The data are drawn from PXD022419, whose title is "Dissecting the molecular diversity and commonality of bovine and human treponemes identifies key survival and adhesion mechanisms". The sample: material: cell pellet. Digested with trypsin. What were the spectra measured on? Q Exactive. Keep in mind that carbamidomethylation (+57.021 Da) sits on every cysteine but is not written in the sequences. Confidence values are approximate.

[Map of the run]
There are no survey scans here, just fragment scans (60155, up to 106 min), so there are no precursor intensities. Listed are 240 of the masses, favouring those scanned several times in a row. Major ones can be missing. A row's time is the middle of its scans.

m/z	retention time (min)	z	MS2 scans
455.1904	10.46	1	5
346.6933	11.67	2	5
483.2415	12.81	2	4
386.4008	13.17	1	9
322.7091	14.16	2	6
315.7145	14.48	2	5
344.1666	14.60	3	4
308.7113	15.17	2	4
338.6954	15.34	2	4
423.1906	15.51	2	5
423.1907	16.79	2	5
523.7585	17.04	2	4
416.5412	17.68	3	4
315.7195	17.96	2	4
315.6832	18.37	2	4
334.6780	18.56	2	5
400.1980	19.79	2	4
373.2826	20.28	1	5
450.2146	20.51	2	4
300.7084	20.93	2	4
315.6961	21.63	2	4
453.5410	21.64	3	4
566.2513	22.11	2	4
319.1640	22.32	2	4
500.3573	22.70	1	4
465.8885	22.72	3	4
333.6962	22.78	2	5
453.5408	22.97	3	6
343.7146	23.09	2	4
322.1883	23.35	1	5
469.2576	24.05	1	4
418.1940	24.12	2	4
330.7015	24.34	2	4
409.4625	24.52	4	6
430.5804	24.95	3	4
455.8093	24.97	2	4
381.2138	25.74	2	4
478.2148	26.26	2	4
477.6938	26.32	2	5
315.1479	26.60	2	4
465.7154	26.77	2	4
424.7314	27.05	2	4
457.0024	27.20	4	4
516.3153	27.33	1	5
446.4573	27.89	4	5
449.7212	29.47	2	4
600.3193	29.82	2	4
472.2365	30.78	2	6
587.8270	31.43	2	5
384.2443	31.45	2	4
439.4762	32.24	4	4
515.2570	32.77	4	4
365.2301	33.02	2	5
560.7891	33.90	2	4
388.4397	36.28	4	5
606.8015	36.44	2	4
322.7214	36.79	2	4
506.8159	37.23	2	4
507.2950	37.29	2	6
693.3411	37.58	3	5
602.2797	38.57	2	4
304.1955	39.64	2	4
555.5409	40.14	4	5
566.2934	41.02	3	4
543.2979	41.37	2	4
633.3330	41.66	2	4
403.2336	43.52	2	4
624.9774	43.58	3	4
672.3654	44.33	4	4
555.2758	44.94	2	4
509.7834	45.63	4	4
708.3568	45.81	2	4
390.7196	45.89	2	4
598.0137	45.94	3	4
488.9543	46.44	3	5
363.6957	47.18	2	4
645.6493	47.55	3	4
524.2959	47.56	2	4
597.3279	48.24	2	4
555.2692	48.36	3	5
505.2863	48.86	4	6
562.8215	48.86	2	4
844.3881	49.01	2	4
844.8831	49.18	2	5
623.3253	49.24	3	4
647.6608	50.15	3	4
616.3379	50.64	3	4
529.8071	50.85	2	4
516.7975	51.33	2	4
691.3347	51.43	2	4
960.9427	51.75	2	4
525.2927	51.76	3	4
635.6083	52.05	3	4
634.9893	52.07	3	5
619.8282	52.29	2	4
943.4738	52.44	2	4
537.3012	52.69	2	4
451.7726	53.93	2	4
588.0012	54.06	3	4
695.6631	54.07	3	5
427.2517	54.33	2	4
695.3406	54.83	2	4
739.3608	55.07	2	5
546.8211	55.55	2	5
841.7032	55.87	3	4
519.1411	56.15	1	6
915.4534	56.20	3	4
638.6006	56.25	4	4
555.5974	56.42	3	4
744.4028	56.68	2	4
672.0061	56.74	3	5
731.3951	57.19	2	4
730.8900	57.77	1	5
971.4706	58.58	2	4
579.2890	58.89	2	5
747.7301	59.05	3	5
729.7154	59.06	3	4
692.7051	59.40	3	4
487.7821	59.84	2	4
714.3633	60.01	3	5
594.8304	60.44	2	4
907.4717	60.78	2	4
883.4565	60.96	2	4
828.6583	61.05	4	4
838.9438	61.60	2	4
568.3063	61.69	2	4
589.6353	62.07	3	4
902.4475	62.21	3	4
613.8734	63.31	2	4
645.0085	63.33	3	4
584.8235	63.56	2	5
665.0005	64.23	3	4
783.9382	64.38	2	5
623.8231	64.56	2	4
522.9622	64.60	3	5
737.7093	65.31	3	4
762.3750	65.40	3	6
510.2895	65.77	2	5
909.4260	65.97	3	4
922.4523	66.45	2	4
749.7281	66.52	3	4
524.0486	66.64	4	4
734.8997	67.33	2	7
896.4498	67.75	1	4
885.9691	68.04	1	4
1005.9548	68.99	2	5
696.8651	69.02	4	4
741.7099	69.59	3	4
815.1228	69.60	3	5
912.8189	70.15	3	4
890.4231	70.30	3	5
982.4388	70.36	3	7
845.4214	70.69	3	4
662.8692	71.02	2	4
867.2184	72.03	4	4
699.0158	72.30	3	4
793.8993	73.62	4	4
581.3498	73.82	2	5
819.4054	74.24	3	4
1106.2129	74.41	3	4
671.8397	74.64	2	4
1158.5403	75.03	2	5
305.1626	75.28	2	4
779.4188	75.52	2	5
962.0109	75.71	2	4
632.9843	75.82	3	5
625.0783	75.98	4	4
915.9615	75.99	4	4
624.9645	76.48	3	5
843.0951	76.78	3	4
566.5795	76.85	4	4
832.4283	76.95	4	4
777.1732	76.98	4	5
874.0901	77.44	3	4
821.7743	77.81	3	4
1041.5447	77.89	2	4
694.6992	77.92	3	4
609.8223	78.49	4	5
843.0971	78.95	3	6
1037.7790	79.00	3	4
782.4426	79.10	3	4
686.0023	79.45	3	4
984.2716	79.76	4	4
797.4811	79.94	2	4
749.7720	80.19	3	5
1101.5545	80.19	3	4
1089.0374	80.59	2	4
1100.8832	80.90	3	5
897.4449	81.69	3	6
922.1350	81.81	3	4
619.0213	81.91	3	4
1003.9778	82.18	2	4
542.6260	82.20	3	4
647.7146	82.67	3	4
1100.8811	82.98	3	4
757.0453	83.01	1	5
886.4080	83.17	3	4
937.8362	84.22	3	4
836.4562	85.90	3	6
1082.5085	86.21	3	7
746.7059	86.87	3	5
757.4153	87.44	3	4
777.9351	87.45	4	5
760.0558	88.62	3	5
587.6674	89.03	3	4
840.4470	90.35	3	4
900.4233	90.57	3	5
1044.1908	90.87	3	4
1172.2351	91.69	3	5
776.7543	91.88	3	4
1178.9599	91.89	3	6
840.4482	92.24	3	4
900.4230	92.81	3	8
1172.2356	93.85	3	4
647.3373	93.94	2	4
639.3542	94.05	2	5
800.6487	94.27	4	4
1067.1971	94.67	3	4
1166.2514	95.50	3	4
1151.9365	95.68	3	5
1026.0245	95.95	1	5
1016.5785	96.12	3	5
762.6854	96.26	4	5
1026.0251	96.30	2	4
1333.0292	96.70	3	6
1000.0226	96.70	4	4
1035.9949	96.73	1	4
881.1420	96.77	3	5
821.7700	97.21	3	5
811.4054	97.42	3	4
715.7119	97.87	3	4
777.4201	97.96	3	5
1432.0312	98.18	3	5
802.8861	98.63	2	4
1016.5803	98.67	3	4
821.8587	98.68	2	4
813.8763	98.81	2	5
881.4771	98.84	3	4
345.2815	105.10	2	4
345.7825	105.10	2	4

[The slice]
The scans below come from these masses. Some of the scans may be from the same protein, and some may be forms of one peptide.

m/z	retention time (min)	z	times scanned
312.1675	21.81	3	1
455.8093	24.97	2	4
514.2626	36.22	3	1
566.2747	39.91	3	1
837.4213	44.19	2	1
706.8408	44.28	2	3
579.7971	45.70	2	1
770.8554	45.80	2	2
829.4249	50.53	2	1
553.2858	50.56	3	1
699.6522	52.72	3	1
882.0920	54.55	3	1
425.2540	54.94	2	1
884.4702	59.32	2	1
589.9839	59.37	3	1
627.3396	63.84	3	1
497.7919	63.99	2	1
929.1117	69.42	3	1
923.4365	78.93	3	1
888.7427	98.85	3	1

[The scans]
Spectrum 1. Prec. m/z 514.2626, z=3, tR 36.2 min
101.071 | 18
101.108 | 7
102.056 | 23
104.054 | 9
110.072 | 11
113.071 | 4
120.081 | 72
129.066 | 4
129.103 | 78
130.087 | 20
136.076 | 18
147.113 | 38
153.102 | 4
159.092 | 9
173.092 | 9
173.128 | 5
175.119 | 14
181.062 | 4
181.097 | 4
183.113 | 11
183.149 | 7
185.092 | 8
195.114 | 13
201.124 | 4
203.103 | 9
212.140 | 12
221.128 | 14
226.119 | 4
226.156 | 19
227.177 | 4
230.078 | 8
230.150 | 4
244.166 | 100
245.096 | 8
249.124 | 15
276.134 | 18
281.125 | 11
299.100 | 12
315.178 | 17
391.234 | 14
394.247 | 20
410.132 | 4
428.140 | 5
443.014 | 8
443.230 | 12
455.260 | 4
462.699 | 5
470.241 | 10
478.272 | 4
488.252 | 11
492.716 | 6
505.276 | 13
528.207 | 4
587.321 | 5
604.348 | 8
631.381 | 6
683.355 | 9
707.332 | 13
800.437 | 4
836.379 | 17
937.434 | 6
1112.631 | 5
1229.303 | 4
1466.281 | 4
Peak labels:
y1 +K: 147.113
y2 +P: 244.166
y3 +F: 391.234
y4 +S: 478.272
y6 +DN: 707.332
y7 +E: 836.379
y8 +T: 937.434
b2 +KT: 230.150
b4 +FQ: 505.276
b5 +V: 604.348
y1-18: 129.103
y1-17: 130.087
y2-18: 226.156
b2-18: 212.140
b4-17: 488.252
b5-17: 587.321
a1: 101.108
VT-28 internal: 173.128
VT-18 internal: 183.113
VT internal: 201.124
TF-28 internal: 221.128
DN internal: 230.078
TF internal: 249.124
FQ internal: 276.134
imm Q: 101.071
imm E: 102.056
imm F: 120.081
Call: KTFQVTEDNSFPK
Chance of being right: 99%
From: Leucine--tRNA ligase (leuS, A0A0B7GWS5, Treponema phagedenis)

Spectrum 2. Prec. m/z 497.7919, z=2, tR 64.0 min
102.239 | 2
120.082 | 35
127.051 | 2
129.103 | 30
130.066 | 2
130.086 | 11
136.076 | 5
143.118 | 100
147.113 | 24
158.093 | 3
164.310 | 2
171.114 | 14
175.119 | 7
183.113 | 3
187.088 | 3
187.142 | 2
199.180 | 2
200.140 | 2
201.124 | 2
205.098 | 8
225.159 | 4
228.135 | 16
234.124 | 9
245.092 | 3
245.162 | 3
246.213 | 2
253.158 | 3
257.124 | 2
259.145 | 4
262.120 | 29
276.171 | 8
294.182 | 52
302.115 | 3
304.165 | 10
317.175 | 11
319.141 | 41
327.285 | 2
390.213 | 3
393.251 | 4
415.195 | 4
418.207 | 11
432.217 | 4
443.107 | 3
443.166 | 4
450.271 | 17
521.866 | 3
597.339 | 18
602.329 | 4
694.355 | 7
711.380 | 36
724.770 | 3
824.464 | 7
Peak labels:
y1 +K: 147.113
y2 +F: 294.182
y3 +V: 393.251
y4 +G: 450.271
y5 +F: 597.339
y6 +N: 711.380
y7 +I: 824.464
b2 +GL: 171.114
b6: 602.329
y1-18: 129.103
y1-17: 130.086
y2-18: 276.171
y6-17: 694.355
a2: 143.118
IN-28 internal: 200.140
FG internal: 205.098
IN internal: 228.135
NF-28 internal: 234.124
NF internal: 262.120
FGV internal: 304.165
NFG internal: 319.141
NFGV internal: 418.207
imm F: 120.082
Call: GLINFGVFK
Chance of being right: 99%
From: DedA family protein (FUT82_05445, A0A0B7GYY3, Treponema phagedenis)

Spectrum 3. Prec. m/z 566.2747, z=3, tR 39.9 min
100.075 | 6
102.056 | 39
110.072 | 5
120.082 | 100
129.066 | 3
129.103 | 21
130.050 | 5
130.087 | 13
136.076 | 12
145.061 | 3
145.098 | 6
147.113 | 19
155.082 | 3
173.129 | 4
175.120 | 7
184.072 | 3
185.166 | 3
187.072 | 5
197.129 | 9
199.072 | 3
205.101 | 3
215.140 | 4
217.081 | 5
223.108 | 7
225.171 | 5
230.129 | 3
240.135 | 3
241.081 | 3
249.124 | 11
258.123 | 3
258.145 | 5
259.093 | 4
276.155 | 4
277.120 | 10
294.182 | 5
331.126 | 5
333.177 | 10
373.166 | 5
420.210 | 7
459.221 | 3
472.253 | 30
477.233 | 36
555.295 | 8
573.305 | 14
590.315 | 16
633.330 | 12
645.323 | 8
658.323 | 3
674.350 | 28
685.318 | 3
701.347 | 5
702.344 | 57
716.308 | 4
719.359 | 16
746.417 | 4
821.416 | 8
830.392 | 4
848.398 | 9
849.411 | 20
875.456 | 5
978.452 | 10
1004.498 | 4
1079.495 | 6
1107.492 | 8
Peak labels:
y1 +K: 147.113
y2 +E: 276.155
y3 +G: 333.177
y4 +S: 420.210
y5 +G: 477.233
y6 +I: 590.315
y7 +E: 719.359
y8 +E: 848.398
b4: 472.253
b5 +T: 573.305
b6 +E: 702.344
b7 +F: 849.411
b8 +E: 978.452
b9 +E: 1107.492
y1-18: 129.103
y1-17: 130.087
y2-18: 258.145
y5-18: 459.221
y7-18: 701.347
y8-18: 830.392
b5-18: 555.295
b6-17: 685.318
a6: 674.350
a7: 821.416
a9: 1079.495
GS internal: 145.061
GE internal: 187.072
DT-18 internal: 199.072
DT internal: 217.081
EE-18 internal: 241.081
EF-28 internal: 249.124
EE internal: 259.093
EF internal: 277.120
GSGE internal: 331.126
imm E: 102.056
imm F: 120.082
Call: RLSDTEFEEIGSGEK
Chance of being right: 99%
From: Leucine--tRNA ligase (leuS, A0A0B7GWS5, Treponema phagedenis)

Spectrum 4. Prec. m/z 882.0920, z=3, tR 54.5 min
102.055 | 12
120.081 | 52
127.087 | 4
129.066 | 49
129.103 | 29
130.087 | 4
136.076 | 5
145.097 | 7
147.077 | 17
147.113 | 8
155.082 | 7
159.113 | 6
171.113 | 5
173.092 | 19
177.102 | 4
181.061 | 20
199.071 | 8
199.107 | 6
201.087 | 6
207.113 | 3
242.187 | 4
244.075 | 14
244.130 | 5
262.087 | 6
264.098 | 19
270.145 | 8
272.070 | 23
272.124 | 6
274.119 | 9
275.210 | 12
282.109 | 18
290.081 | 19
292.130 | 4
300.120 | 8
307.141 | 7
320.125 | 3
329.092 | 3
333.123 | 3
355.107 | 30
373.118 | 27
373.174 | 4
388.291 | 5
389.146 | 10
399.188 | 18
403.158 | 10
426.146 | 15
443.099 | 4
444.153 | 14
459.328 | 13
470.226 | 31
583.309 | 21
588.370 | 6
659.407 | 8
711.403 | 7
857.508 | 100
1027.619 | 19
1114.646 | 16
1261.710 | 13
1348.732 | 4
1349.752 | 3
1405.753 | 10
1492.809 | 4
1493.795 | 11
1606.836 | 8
Peak labels:
y1 +K: 147.113
y2 +K: 275.210
y3 +I: 388.291
y4 +A: 459.328
y5 +E: 588.370
y6 +A: 659.407
y8 +PT: 857.508
y10 +GL: 1027.619
y11 +S: 1114.646
y12 +F: 1261.710
y13 +S: 1348.732
y14 +G: 1405.753
y15 +S: 1492.809
y16 +N: 1606.836
b2 +EC: 290.081
y1-18: 129.103
y1-17: 130.087
b2-18: 272.070
b3-18: 373.118
b4-18: 444.153
a1: 102.055
a2: 262.087
TA-28 internal: 145.097
TA-18 internal: 155.082
GL internal: 171.113
TA internal: 173.092
PT internal: 199.107
AE internal: 201.087
IK internal: 242.187
TAA internal: 244.130
PTA internal: 270.145
AEA internal: 272.124
GFS-18 internal: 274.119
GFS internal: 292.130
DGF internal: 320.125
CTA internal: 333.123
TAEA internal: 373.174
PTAE internal: 399.188
PTAEA internal: 470.226
PTAEAI internal: 583.309
imm F: 120.081
Call: ECTAADGFSVNSGSFSGLPTAEAIKK
Chance of being right: 99%
From: Leucine--tRNA ligase (leuS, A0A0B7GWS5, Treponema phagedenis)

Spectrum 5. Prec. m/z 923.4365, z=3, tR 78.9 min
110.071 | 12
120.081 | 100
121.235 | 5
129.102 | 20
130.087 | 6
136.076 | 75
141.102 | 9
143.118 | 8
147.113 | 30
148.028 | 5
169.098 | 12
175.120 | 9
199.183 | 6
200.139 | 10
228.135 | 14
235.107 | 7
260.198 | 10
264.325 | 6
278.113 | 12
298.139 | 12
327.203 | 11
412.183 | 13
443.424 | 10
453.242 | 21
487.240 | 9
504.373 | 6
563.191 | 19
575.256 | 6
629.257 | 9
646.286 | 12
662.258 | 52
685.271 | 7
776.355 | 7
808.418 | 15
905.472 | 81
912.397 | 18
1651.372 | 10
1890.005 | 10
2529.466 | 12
Peak labels:
y1 +K: 147.113
y2 +I: 260.198
y7: 808.418
y8 +P: 905.472
y8^2: 453.242
b5: 563.191
b6 +V: 662.258
b8 +LH: 912.397
y1-18: 129.102
y1-17: 130.087
PA-28 internal: 141.102
PA internal: 169.098
SF internal: 235.107
NY internal: 278.113
PAE internal: 298.139
PAEN internal: 412.183
PAENYA internal: 646.286
imm H: 110.071
imm F: 120.081
imm Y: 136.076
Call: MNGYN[Ammonia-loss]VLHPMGFDSFGLPAENYAIK
Chance of being right: 20%
Could also be: MN[Ammonia-loss]GYNVLHPMGFDSFGLPAENYAIK, probability 20%
From: Leucine--tRNA ligase (leuS, A0A0B7GWS5, Treponema phagedenis), if the peptide is right

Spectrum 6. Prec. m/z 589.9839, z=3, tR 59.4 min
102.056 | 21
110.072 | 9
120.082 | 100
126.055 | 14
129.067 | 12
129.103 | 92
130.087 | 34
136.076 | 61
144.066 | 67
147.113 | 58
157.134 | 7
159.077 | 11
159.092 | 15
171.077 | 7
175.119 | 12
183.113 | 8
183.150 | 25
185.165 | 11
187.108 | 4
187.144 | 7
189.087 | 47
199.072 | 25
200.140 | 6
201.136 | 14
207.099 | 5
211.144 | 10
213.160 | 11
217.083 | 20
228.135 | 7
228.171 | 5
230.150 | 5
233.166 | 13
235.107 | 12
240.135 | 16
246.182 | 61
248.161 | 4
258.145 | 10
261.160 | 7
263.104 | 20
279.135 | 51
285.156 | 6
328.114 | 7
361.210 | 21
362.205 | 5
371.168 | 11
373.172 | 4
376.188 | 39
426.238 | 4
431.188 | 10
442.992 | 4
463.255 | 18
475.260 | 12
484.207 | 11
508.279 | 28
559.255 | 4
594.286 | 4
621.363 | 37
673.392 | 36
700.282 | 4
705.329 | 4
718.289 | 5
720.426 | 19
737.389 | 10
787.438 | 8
Peak labels:
y1 +K: 147.113
y2 +T: 248.161
y3 +N: 362.205
y4 +T: 463.255
y6 +PL: 673.392
y7 +N: 787.438
b2 +TG: 159.077
b3 +V: 258.145
y1-18: 129.103
y1-17: 130.087
b3-18: 240.135
a3: 230.150
NPLT internal: 426.238
imm F: 120.082
imm Y: 136.076
Call: TGVFTGAYAINPLTNTK
Chance of being right: 99%
From: Leucine--tRNA ligase (leuS, A0A0B7GWS5, Treponema phagedenis)
Probable second peptide in the scan: DTEEKDFGQVLFDVK [z=3] - b2 217.083, y2 246.182, y3 361.210, y4 508.279, y5 621.363, b6 718.289

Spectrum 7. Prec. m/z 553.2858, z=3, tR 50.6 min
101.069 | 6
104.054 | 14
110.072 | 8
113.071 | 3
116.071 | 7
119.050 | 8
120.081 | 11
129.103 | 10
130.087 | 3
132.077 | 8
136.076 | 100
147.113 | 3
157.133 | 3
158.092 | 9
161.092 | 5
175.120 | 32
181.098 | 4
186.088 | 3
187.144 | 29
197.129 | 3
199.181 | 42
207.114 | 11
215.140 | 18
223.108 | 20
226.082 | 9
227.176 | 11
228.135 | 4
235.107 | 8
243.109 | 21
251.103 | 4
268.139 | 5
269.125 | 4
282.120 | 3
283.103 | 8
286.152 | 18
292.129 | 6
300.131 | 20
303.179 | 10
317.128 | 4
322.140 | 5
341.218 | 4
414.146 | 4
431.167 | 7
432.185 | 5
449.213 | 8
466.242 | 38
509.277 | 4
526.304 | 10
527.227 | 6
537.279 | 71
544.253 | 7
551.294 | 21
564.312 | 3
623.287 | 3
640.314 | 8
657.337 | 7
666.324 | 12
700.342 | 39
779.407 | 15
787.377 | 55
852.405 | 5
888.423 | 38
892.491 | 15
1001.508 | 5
Peak labels:
y1 +R: 175.120
y2 +Q: 303.179
y3 +Y: 466.242
y4 +A: 537.279
y5 +Y: 700.342
y6 +S: 787.377
y7 +T: 888.423
y8 +I: 1001.508
b2 +LI: 227.176
b3 +N: 341.218
b5 +QG: 526.304
b6 +M: 657.337
y1-17: 158.092
y2-17: 286.152
y3-17: 449.213
b5-17: 509.277
b6-17: 640.314
a2: 199.181
QG internal: 186.088
IT-28 internal: 187.144
IT-18 internal: 197.129
YA-28 internal: 207.114
IT internal: 215.140
SY-28 internal: 223.108
IN internal: 228.135
YA internal: 235.107
NQ internal: 243.109
SY internal: 251.103
YQ internal: 292.129
NQG internal: 300.131
QGM internal: 317.128
SYA internal: 322.140
imm M: 104.054
imm Y: 136.076
Call: LINQGMITSYAYQR
Chance of being right: 99%
From: Leucine--tRNA ligase (leuS, A0A0B7GWS5, Treponema phagedenis)

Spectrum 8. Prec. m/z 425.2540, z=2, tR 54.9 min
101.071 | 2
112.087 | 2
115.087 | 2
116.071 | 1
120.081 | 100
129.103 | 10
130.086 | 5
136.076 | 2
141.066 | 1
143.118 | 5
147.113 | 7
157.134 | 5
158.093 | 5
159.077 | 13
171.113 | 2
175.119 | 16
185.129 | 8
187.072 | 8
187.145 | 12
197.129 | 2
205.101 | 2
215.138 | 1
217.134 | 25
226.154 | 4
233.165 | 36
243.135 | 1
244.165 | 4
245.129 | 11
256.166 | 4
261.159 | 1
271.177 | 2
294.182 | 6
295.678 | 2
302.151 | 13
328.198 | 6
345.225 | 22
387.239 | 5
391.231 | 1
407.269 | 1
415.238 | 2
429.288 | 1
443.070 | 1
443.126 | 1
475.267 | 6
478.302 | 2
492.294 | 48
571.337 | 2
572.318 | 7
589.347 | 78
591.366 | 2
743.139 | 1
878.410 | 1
Peak labels:
y1 +R: 175.119
y3 +GI: 345.225
y4 +F: 492.294
y5 +P: 589.347
b2 +FI: 261.159
y1-17: 158.093
y2-17: 271.177
y3-17: 328.198
y4-17: 475.267
y5-17: 572.318
a2: 233.165
GI-28 internal: 143.118
GI internal: 171.113
PF-28 internal: 217.134
PF internal: 245.129
PFG internal: 302.151
IPFG internal: 415.238
imm R-17: 112.087
imm F: 120.081
Call: FIPFGIR
Chance of being right: 98%
From: DedA family protein (FUT82_05445, A0A0B7GYY3, Treponema phagedenis)

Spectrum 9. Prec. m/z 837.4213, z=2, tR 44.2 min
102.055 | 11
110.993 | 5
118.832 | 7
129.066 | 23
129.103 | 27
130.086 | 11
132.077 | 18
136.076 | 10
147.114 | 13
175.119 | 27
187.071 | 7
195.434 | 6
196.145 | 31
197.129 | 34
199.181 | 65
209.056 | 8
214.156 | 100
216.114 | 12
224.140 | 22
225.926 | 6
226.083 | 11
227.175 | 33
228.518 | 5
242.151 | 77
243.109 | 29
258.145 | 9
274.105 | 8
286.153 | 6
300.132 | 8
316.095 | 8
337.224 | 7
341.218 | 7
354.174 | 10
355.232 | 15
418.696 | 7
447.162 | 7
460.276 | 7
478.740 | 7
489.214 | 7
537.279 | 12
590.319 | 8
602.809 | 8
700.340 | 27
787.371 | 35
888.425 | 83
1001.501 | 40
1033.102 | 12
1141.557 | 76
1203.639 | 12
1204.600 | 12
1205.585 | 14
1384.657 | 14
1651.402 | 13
Relative to scan 7, this peptide measures about 15.99 Da heavier. The peaks in common include scan 7's b2, b3, y1, y4, y5, y6, y7 and y8.
Peak labels:
y1 +R: 175.119
y4 +AYQ: 537.279
y5 +Y: 700.340
y6 +S: 787.371
y7 +T: 888.425
y8 +I: 1001.501
b2 +LI: 227.175
b3 +N: 341.218
y2-17: 286.153
y10-64: 1141.557
a2: 199.181
NQG internal: 300.132
NQGM[Oxidation] internal: 447.162
imm Y: 136.076
Call: LINQGM[Oxidation]ITSYAYQR
Chance of being right: 99%
From: Leucine--tRNA ligase (leuS, A0A0B7GWS5, Treponema phagedenis)

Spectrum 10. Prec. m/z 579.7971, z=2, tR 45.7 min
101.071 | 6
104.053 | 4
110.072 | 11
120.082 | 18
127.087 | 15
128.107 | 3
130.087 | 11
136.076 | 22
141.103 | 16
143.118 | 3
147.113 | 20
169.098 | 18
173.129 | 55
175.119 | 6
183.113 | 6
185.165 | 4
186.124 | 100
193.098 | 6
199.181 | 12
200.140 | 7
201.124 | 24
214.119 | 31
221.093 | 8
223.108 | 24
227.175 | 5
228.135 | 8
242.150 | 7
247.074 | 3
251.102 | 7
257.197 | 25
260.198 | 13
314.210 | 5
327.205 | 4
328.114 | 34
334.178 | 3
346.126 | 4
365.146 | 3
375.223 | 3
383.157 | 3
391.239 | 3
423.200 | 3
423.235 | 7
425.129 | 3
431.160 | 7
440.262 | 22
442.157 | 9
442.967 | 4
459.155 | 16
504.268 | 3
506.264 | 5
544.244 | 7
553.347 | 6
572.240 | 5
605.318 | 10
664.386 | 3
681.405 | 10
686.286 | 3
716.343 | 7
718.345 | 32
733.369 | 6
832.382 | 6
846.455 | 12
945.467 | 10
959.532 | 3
Peak labels:
y1 +K: 147.113
y2 +I: 260.198
y3 +M: 391.239
y4 +D: 506.264
y6 +PD: 718.345
y7 +N: 832.382
y8 +I: 945.467
b2 +NV: 214.119
b3 +I: 327.205
y1-17: 130.087
b4-18: 423.235
a2: 186.124
PDD internal: 328.114
NPDD internal: 442.157
PDDM internal: 459.155
PDDMI internal: 572.240
imm M: 104.053
Call: NVINPDDMIK
Chance of being right: 99%
From: Leucine--tRNA ligase (leuS, A0A0B7GWS5, Treponema phagedenis)
Probable second peptide in the scan: SIILQTEDLK [z=2] - b2 201.124, b3 314.210, y3 375.223, y4 504.268, y5 605.318, y6 733.369, y7 846.455

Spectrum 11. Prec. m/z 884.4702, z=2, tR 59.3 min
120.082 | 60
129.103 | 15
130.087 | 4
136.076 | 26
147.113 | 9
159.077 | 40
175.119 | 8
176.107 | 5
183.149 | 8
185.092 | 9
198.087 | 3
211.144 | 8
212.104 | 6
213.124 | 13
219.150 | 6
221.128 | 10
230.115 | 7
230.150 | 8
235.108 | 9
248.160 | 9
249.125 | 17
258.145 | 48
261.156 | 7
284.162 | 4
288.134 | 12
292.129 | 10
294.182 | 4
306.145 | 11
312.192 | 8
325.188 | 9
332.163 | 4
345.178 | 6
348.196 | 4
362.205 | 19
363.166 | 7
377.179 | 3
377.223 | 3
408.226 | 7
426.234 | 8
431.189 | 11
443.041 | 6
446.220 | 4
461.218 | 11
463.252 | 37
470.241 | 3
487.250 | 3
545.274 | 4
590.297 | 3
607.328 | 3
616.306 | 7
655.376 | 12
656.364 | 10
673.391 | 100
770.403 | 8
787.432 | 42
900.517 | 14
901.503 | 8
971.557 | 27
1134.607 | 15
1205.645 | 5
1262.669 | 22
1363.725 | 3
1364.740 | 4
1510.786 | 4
The same neutral mass as scan 6, in a different charge state and at about the same time. Recurring here: that scan's b2, b3, y1, y2, y3, y4, y6 and y7.
Peak labels:
y1 +K: 147.113
y2 +T: 248.160
y3 +N: 362.205
y4 +T: 463.252
y6 +PL: 673.391
y7 +N: 787.432
y8 +I: 900.517
y9 +A: 971.557
y10 +Y: 1134.607
y11 +A: 1205.645
y12 +G: 1262.669
y13 +T: 1363.725
y14 +F: 1510.786
b2 +TG: 159.077
b3 +V: 258.145
y1-18: 129.103
y1-17: 130.087
y3-17: 345.178
y4-17: 446.220
y6-18: 655.376
y6-17: 656.364
y7-17: 770.403
b6-18: 545.274
b7-18: 616.306
a3: 230.150
PL-28 internal: 183.149
PL internal: 211.144
NP internal: 212.104
FT-28 internal: 221.128
TGA internal: 230.115
AY internal: 235.108
FT internal: 249.125
FTG-18 internal: 288.134
GAY internal: 292.129
PLT-18 internal: 294.182
FTG internal: 306.145
PLT internal: 312.192
INP internal: 325.188
VFT internal: 348.196
GAYA internal: 363.166
NPLT internal: 426.234
imm F: 120.082
imm Y: 136.076
y13+i: 1364.740
Call: TGVFTGAYAINPLTNTK
Chance of being right: 99%
From: Leucine--tRNA ligase (leuS, A0A0B7GWS5, Treponema phagedenis)

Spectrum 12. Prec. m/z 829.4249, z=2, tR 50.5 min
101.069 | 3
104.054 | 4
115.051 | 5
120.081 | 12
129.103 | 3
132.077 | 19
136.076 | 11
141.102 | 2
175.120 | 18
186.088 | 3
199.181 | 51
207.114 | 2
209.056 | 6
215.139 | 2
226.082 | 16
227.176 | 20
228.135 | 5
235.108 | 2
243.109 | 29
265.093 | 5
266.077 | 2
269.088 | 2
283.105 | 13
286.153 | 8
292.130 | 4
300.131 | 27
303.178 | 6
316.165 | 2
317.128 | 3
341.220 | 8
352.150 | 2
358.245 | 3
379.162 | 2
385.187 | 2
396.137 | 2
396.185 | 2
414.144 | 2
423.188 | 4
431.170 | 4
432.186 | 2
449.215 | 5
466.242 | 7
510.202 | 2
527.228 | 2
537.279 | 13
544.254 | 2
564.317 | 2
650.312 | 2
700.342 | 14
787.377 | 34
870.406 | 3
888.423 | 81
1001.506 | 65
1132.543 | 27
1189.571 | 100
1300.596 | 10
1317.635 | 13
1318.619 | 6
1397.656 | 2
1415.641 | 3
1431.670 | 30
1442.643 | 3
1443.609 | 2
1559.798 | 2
The same neutral mass as scan 7, at another charge and at about the same time. The peaks in common include that scan's y1, y2, y3, y4, y5, y6, y7 and y8.
Peak labels:
y1 +R: 175.120
y2 +Q: 303.178
y3 +Y: 466.242
y4 +A: 537.279
y5 +Y: 700.342
y6 +S: 787.377
y7 +T: 888.423
y8 +I: 1001.506
y9 +M: 1132.543
y10 +G: 1189.571
y11 +Q: 1317.635
y12 +N: 1431.670
b2 +LI: 227.176
b3 +N: 341.220
y2-17: 286.153
y3-17: 449.215
y7-18: 870.406
y11-17: 1300.596
y11-18^2: 650.312
a2: 199.181
QG internal: 186.088
YA-28 internal: 207.114
IT internal: 215.139
IN internal: 228.135
YA internal: 235.108
NQ internal: 243.109
YQ internal: 292.130
NQG internal: 300.131
QGM internal: 317.128
TSY internal: 352.150
TSYA internal: 423.188
NQGM internal: 431.170
imm M: 104.054
imm Y: 136.076
Call: LINQGMITSYAYQR
Chance of being right: 99%
From: Leucine--tRNA ligase (leuS, A0A0B7GWS5, Treponema phagedenis)

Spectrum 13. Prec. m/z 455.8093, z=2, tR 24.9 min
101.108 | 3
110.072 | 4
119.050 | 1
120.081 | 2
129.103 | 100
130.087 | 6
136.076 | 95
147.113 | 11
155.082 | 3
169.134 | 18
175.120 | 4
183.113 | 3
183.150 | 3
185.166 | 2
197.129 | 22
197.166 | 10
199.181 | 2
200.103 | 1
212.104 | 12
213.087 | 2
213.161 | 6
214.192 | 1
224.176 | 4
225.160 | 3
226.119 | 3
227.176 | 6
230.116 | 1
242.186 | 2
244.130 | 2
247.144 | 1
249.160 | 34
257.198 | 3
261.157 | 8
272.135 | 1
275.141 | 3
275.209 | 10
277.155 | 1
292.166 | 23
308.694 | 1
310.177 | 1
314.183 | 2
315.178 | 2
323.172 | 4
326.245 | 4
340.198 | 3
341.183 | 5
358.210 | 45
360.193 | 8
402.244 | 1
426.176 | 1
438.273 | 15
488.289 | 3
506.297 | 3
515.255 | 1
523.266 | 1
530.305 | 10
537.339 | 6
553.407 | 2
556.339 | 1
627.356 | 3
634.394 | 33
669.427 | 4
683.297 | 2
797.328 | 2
Peak labels:
y1 +K: 147.113
y2 +N: 261.157
y3 +P: 358.210
y5 +VV: 556.339
y6 +I: 669.427
b2 +KI: 242.186
b5 +IVV: 553.407
y1-18: 129.103
y1-17: 130.087
y2-17: 244.130
y3-18: 340.198
y3-17: 341.183
b2-18: 224.176
b2-17: 225.160
a1: 101.108
a2: 214.192
Call: KIIVVPNK
Chance of being right: 99%
From: Leucine--tRNA ligase (leuS, A0A0B7GWS5, Treponema phagedenis)
Probable second peptide in the scan: SSHGGIAGAPGAAVGR [z=3] - y1 175.120, y4 402.244, b5 426.176, y6 530.305, y7 627.356

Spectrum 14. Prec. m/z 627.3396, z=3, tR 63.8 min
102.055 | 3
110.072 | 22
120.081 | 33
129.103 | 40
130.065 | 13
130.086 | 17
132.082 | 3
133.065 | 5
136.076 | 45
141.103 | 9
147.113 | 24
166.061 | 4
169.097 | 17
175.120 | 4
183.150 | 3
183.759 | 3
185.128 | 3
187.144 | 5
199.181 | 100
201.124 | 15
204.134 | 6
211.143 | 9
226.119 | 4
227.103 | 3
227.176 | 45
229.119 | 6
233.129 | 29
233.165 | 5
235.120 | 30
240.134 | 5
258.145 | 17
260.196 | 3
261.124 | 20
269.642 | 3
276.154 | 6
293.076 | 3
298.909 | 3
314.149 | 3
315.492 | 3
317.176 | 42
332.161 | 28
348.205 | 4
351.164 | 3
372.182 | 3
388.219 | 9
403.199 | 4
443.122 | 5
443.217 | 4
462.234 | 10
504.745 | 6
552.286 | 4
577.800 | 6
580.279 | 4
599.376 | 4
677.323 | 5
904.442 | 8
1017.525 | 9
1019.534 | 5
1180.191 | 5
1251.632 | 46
Peak labels:
y1 +K: 147.113
y2 +E: 276.154
y3 +W: 462.234
y7: 904.442
y8 +L: 1017.525
y9^2 +H: 577.800
y10 +P: 1251.632
b2 +LL: 227.176
y1-18: 129.103
y1-17: 130.086
y2-18: 258.145
a2: 199.181
AP-28 internal: 141.103
AP internal: 169.097
LA internal: 185.128
PY-28 internal: 233.129
PH internal: 235.120
PY internal: 261.124
APY internal: 332.161
PHL internal: 348.205
APYA internal: 403.199
LAEE internal: 443.217
PHLAEE internal: 677.323
imm E: 102.055
imm H: 110.072
imm Y: 136.076
Call: LLAPYAPHLAEELWEK
Chance of being right: 99%
From: Leucine--tRNA ligase (leuS, A0A0B7GWS5, Treponema phagedenis)

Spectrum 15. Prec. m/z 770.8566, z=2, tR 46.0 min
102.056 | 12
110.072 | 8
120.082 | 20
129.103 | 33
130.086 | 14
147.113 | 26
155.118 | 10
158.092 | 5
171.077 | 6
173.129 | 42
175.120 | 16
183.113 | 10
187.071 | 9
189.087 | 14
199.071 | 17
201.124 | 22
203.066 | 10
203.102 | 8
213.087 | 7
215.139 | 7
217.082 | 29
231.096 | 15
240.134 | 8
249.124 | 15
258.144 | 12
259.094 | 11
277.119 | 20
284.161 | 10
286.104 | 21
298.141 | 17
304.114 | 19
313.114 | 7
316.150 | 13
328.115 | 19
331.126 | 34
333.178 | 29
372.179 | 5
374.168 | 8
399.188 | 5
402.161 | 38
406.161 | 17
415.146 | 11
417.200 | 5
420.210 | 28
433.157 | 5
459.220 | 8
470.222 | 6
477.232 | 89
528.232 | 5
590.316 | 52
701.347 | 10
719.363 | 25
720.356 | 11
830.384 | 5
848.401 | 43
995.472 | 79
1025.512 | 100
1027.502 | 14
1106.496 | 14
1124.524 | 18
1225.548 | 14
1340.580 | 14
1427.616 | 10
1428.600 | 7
Against scan 3, this peptide measures about 156.10 Da lighter. Recurring here: scan 3's y1, y3, y4, y5, y6, y7 and y8. Shifted by that mass: that scan's b4 to 316.150 (b3 here), b5 to 417.200 (b4 here).
Peak labels:
y1 +K: 147.113
y3 +GE: 333.178
y4 +S: 420.210
y5 +G: 477.232
y6 +I: 590.316
y7 +E: 719.363
y8 +E: 848.401
y9 +F: 995.472
y10 +E: 1124.524
y12 +DT: 1340.580
y13 +S: 1427.616
b2 +LS: 201.124
b3 +D: 316.150
b4 +T: 417.200
y1-18: 129.103
y1-17: 130.086
y2-18: 258.144
y5-18: 459.220
y7-18: 701.347
y8-18: 830.384
y10-18: 1106.496
b2-18: 183.113
b3-18: 298.141
b4-18: 399.188
b5-18: 528.232
a2: 173.129
GE internal: 187.071
DT-28 internal: 189.087
DT-18 internal: 199.071
SD internal: 203.066
TE-28 internal: 203.102
TE-18 internal: 213.087
DT internal: 217.082
TE internal: 231.096
EF-28 internal: 249.124
EE internal: 259.094
EF internal: 277.119
SDT-18 internal: 286.104
SDT internal: 304.114
GSGE internal: 331.126
EEI internal: 372.179
EFE internal: 406.161
SDTE internal: 433.157
imm E: 102.056
imm F: 120.082
Call: LSDTEFEEIGSGEK
Chance of being right: 99%
From: Leucine--tRNA ligase (leuS, A0A0B7GWS5, Treponema phagedenis)

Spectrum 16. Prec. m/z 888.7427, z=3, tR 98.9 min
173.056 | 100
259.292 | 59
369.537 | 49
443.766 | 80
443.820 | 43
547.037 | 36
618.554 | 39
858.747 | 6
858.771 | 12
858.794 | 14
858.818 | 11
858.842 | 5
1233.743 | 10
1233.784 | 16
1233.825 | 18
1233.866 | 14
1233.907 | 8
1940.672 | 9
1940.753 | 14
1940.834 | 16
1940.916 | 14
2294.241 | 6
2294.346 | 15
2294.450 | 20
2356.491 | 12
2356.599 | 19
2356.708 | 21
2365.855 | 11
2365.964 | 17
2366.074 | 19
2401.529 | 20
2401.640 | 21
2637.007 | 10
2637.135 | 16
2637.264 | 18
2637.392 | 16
Peak labels: none made
Call: no confident match

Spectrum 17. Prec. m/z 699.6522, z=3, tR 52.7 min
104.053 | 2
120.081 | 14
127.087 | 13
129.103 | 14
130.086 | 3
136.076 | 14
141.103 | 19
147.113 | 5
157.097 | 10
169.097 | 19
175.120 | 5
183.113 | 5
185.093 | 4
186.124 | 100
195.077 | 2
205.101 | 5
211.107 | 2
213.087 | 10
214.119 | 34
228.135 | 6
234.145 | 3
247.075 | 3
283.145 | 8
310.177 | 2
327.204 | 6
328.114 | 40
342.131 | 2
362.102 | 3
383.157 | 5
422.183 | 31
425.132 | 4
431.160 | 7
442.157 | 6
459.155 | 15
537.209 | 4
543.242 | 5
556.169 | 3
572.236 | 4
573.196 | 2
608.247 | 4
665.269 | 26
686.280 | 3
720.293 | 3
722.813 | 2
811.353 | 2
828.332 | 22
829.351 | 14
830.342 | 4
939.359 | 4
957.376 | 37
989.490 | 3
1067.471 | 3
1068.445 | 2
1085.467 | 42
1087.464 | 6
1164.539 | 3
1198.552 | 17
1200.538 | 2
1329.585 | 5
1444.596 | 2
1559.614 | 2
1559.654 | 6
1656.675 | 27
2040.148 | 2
Relative to scan 10, this peptide measures about 938.36 Da heavier. The peaks in common include that scan's b2 and b3. Shifted by that mass: scan 10's y1 to 1085.467 (y9 here), y2 to 1198.552 (y10 here), y3 to 1329.585 (y11 here).
Peak labels:
y1 +R: 175.120
y3 +SC: 422.183
y4 +D: 537.209
y5 +A: 608.247
y6 +G: 665.269
y7 +Y: 828.332
y8 +E: 957.376
y9 +K: 1085.467
y9^2: 543.242
y10 +I: 1198.552
y11 +M: 1329.585
y12^2 +D: 722.813
y13 +D: 1559.654
b2 +NV: 214.119
b3 +I: 327.204
y8-18: 939.359
y9-18: 1067.471
y9-17: 1068.445
b3-17: 310.177
a2: 186.124
PD-28 internal: 185.093
PD internal: 213.087
IN internal: 228.135
DM internal: 247.075
PDD internal: 328.114
DDM internal: 362.102
NPDD internal: 442.157
PDDM internal: 459.155
PDDMI internal: 572.236
imm M: 104.053
imm Y: 136.076
Call: NVINPDDMIKEYGADSCR
Chance of being right: 99%
From: Leucine--tRNA ligase (leuS, A0A0B7GWS5, Treponema phagedenis)

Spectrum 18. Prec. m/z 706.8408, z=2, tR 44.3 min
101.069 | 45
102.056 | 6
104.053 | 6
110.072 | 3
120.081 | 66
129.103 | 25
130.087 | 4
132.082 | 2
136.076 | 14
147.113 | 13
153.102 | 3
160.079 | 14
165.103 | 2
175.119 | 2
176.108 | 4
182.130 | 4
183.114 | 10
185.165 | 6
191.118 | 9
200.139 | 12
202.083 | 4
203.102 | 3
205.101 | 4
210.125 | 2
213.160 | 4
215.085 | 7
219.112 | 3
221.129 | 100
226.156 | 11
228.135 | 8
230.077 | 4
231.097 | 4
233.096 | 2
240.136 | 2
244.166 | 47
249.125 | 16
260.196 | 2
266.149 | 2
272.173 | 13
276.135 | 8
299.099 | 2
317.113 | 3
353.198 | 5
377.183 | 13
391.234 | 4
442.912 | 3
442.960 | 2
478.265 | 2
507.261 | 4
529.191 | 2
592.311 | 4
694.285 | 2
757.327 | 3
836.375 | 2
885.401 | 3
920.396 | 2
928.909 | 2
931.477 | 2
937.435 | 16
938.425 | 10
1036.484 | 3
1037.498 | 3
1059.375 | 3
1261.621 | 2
Against scan 1, this peptide measures about 128.10 Da lighter. Shared peaks include that scan's y1, y2, y3, y4, y7 and y8. Shifted by that mass: scan 1's b4 to 377.183 (b3 here).
Peak labels:
y1 +K: 147.113
y2 +P: 244.166
y3 +F: 391.234
y4 +S: 478.265
y5 +N: 592.311
y7 +ED: 836.375
y8 +T: 937.435
y9 +V: 1036.484
b2 +TF: 249.125
b3 +Q: 377.183
y1-18: 129.103
y1-17: 130.087
y2-18: 226.156
y8-17: 920.396
a2: 221.129
QV-28 internal: 200.139
NS internal: 202.083
TE-28 internal: 203.102
QV internal: 228.135
DN internal: 230.077
TE internal: 231.097
FQ internal: 276.135
DNS-18 internal: 299.099
DNS internal: 317.113
imm E: 102.056
imm F: 120.081
Call: TFQVTEDNSFPK
Chance of being right: 99%
From: Leucine--tRNA ligase (leuS, A0A0B7GWS5, Treponema phagedenis)

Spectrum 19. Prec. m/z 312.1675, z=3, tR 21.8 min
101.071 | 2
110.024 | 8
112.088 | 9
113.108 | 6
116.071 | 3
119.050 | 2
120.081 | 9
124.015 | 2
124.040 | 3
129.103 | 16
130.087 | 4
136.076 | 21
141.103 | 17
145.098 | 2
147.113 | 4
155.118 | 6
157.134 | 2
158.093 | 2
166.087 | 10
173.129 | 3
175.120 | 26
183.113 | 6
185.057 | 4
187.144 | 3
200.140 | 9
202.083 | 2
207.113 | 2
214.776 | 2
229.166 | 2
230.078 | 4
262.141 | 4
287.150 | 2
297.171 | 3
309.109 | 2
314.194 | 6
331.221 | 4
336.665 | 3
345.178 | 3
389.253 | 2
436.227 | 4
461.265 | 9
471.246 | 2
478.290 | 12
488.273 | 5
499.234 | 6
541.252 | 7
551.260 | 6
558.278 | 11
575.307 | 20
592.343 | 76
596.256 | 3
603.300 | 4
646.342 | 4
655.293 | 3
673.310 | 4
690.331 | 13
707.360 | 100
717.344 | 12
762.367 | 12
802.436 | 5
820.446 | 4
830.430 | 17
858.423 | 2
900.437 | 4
Peak labels:
y1 +R: 175.120
y2 +R: 331.221
y3 +F: 478.290
y5 +DN: 707.360
y6 +I: 820.446
y1-17: 158.093
y2-17: 314.194
y3-17: 461.265
y4-17: 575.307
y5-17: 690.331
y5-18^2: 345.178
y6-18: 802.436
a2: 200.140
DN-28 internal: 202.083
DN internal: 230.078
imm R-17: 112.088
imm F: 120.081
Call: NIDNFRR
Chance of being right: 99%
From: Leucine--tRNA ligase (leuS, A0A0B7GWS5, Treponema phagedenis)

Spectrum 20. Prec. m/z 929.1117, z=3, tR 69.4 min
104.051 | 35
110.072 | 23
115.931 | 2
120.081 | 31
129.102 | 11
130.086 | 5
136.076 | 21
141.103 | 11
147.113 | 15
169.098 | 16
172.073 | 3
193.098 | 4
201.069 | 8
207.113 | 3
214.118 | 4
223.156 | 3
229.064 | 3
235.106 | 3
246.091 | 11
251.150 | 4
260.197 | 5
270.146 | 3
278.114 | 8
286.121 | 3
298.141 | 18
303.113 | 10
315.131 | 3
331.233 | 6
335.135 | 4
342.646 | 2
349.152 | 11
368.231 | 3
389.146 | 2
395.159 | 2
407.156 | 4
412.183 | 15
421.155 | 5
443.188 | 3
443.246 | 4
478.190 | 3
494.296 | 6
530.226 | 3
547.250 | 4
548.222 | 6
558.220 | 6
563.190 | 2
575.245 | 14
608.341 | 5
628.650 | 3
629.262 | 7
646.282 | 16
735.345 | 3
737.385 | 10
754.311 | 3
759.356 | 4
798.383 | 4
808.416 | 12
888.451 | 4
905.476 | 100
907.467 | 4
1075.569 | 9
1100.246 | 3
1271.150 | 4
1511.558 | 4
Peak labels:
y1 +K: 147.113
y2 +I: 260.197
y3 +A: 331.233
y4 +Y: 494.296
y5 +N: 608.341
y6 +E: 737.385
y7 +A: 808.416
y8 +P: 905.476
y10 +GL: 1075.569
b2 +MN: 246.091
b3 +G: 303.113
y1-18: 129.102
y1-17: 130.086
y8-17: 888.451
b2-17: 229.064
b5-17: 563.190
PA-28 internal: 141.103
PA internal: 169.098
NG internal: 172.073
YA-28 internal: 207.113
NV internal: 214.118
LH-28 internal: 223.156
YA internal: 235.106
LH internal: 251.150
YN internal: 278.114
PMG internal: 286.121
PAE internal: 298.141
AEN internal: 315.131
NGY internal: 335.135
NYA internal: 349.152
ENY-18 internal: 389.146
ENY internal: 407.156
PAEN internal: 412.183
AENY internal: 478.190
PAENY internal: 575.245
PAENYA internal: 646.282
imm M: 104.051
imm H: 110.072
imm F: 120.081
imm Y: 136.076
Call: MNGYNVLHPMGYDAFGLPAENYAIK
Chance of being right: 85%

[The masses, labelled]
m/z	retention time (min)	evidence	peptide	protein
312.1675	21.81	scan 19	NIDNFRR	leuS
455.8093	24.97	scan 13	KIIVVPNK	leuS
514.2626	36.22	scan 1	KTFQVTEDNSFPK	leuS
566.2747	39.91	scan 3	RLSDTEFEEIGSGEK	leuS
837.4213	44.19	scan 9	LINQGM[Oxidation]ITSYAYQR	leuS
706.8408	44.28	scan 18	TFQVTEDNSFPK	leuS
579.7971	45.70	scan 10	NVINPDDMIK	leuS
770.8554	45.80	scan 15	LSDTEFEEIGSGEK	leuS
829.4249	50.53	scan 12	LINQGMITSYAYQR	leuS
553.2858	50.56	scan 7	LINQGMITSYAYQR	leuS
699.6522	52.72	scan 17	NVINPDDMIKEYGADSCR	leuS
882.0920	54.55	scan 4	ECTAADGFSVNSGSFSGLPTAEAIKK	leuS
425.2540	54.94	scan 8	FIPFGIR	DedA family protein (A0A0B7GYY3)
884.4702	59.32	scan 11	TGVFTGAYAINPLTNTK	leuS
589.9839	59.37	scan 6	TGVFTGAYAINPLTNTK	leuS
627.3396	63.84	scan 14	LLAPYAPHLAEELWEK	leuS
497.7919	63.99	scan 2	GLINFGVFK	DedA family protein (A0A0B7GYY3)
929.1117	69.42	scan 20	MNGYNVLHPMGYDAFGLPAENYAIK	-
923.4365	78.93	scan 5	MNGYN[Ammonia-loss]VLHPMGFDSFGLPAENYAIK (only a guess)	leuS, if the peptide is right
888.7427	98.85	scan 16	unknown	-

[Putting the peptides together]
- Scans 1, 3, 4, 6, 7, 9, 10, 11, 12, 13, 14, 15, 17, 18 and 19: 12 peptides of Leucine--tRNA ligase (leuS, A0A0B7GWS5, Treponema phagedenis). These scans cover residues 21-33, 107-113, 310-326, 390-415, 585-598, 611-625, 639-656, 754-769 and 840-847 of its 854 residues. Scan 5 may belong here too.
- Scans 2 and 8: 2 peptides of DedA family protein (FUT82_05445, A0A0B7GYY3, Treponema phagedenis). These scans cover residues 80-88 and 116-122 of its 213 residues.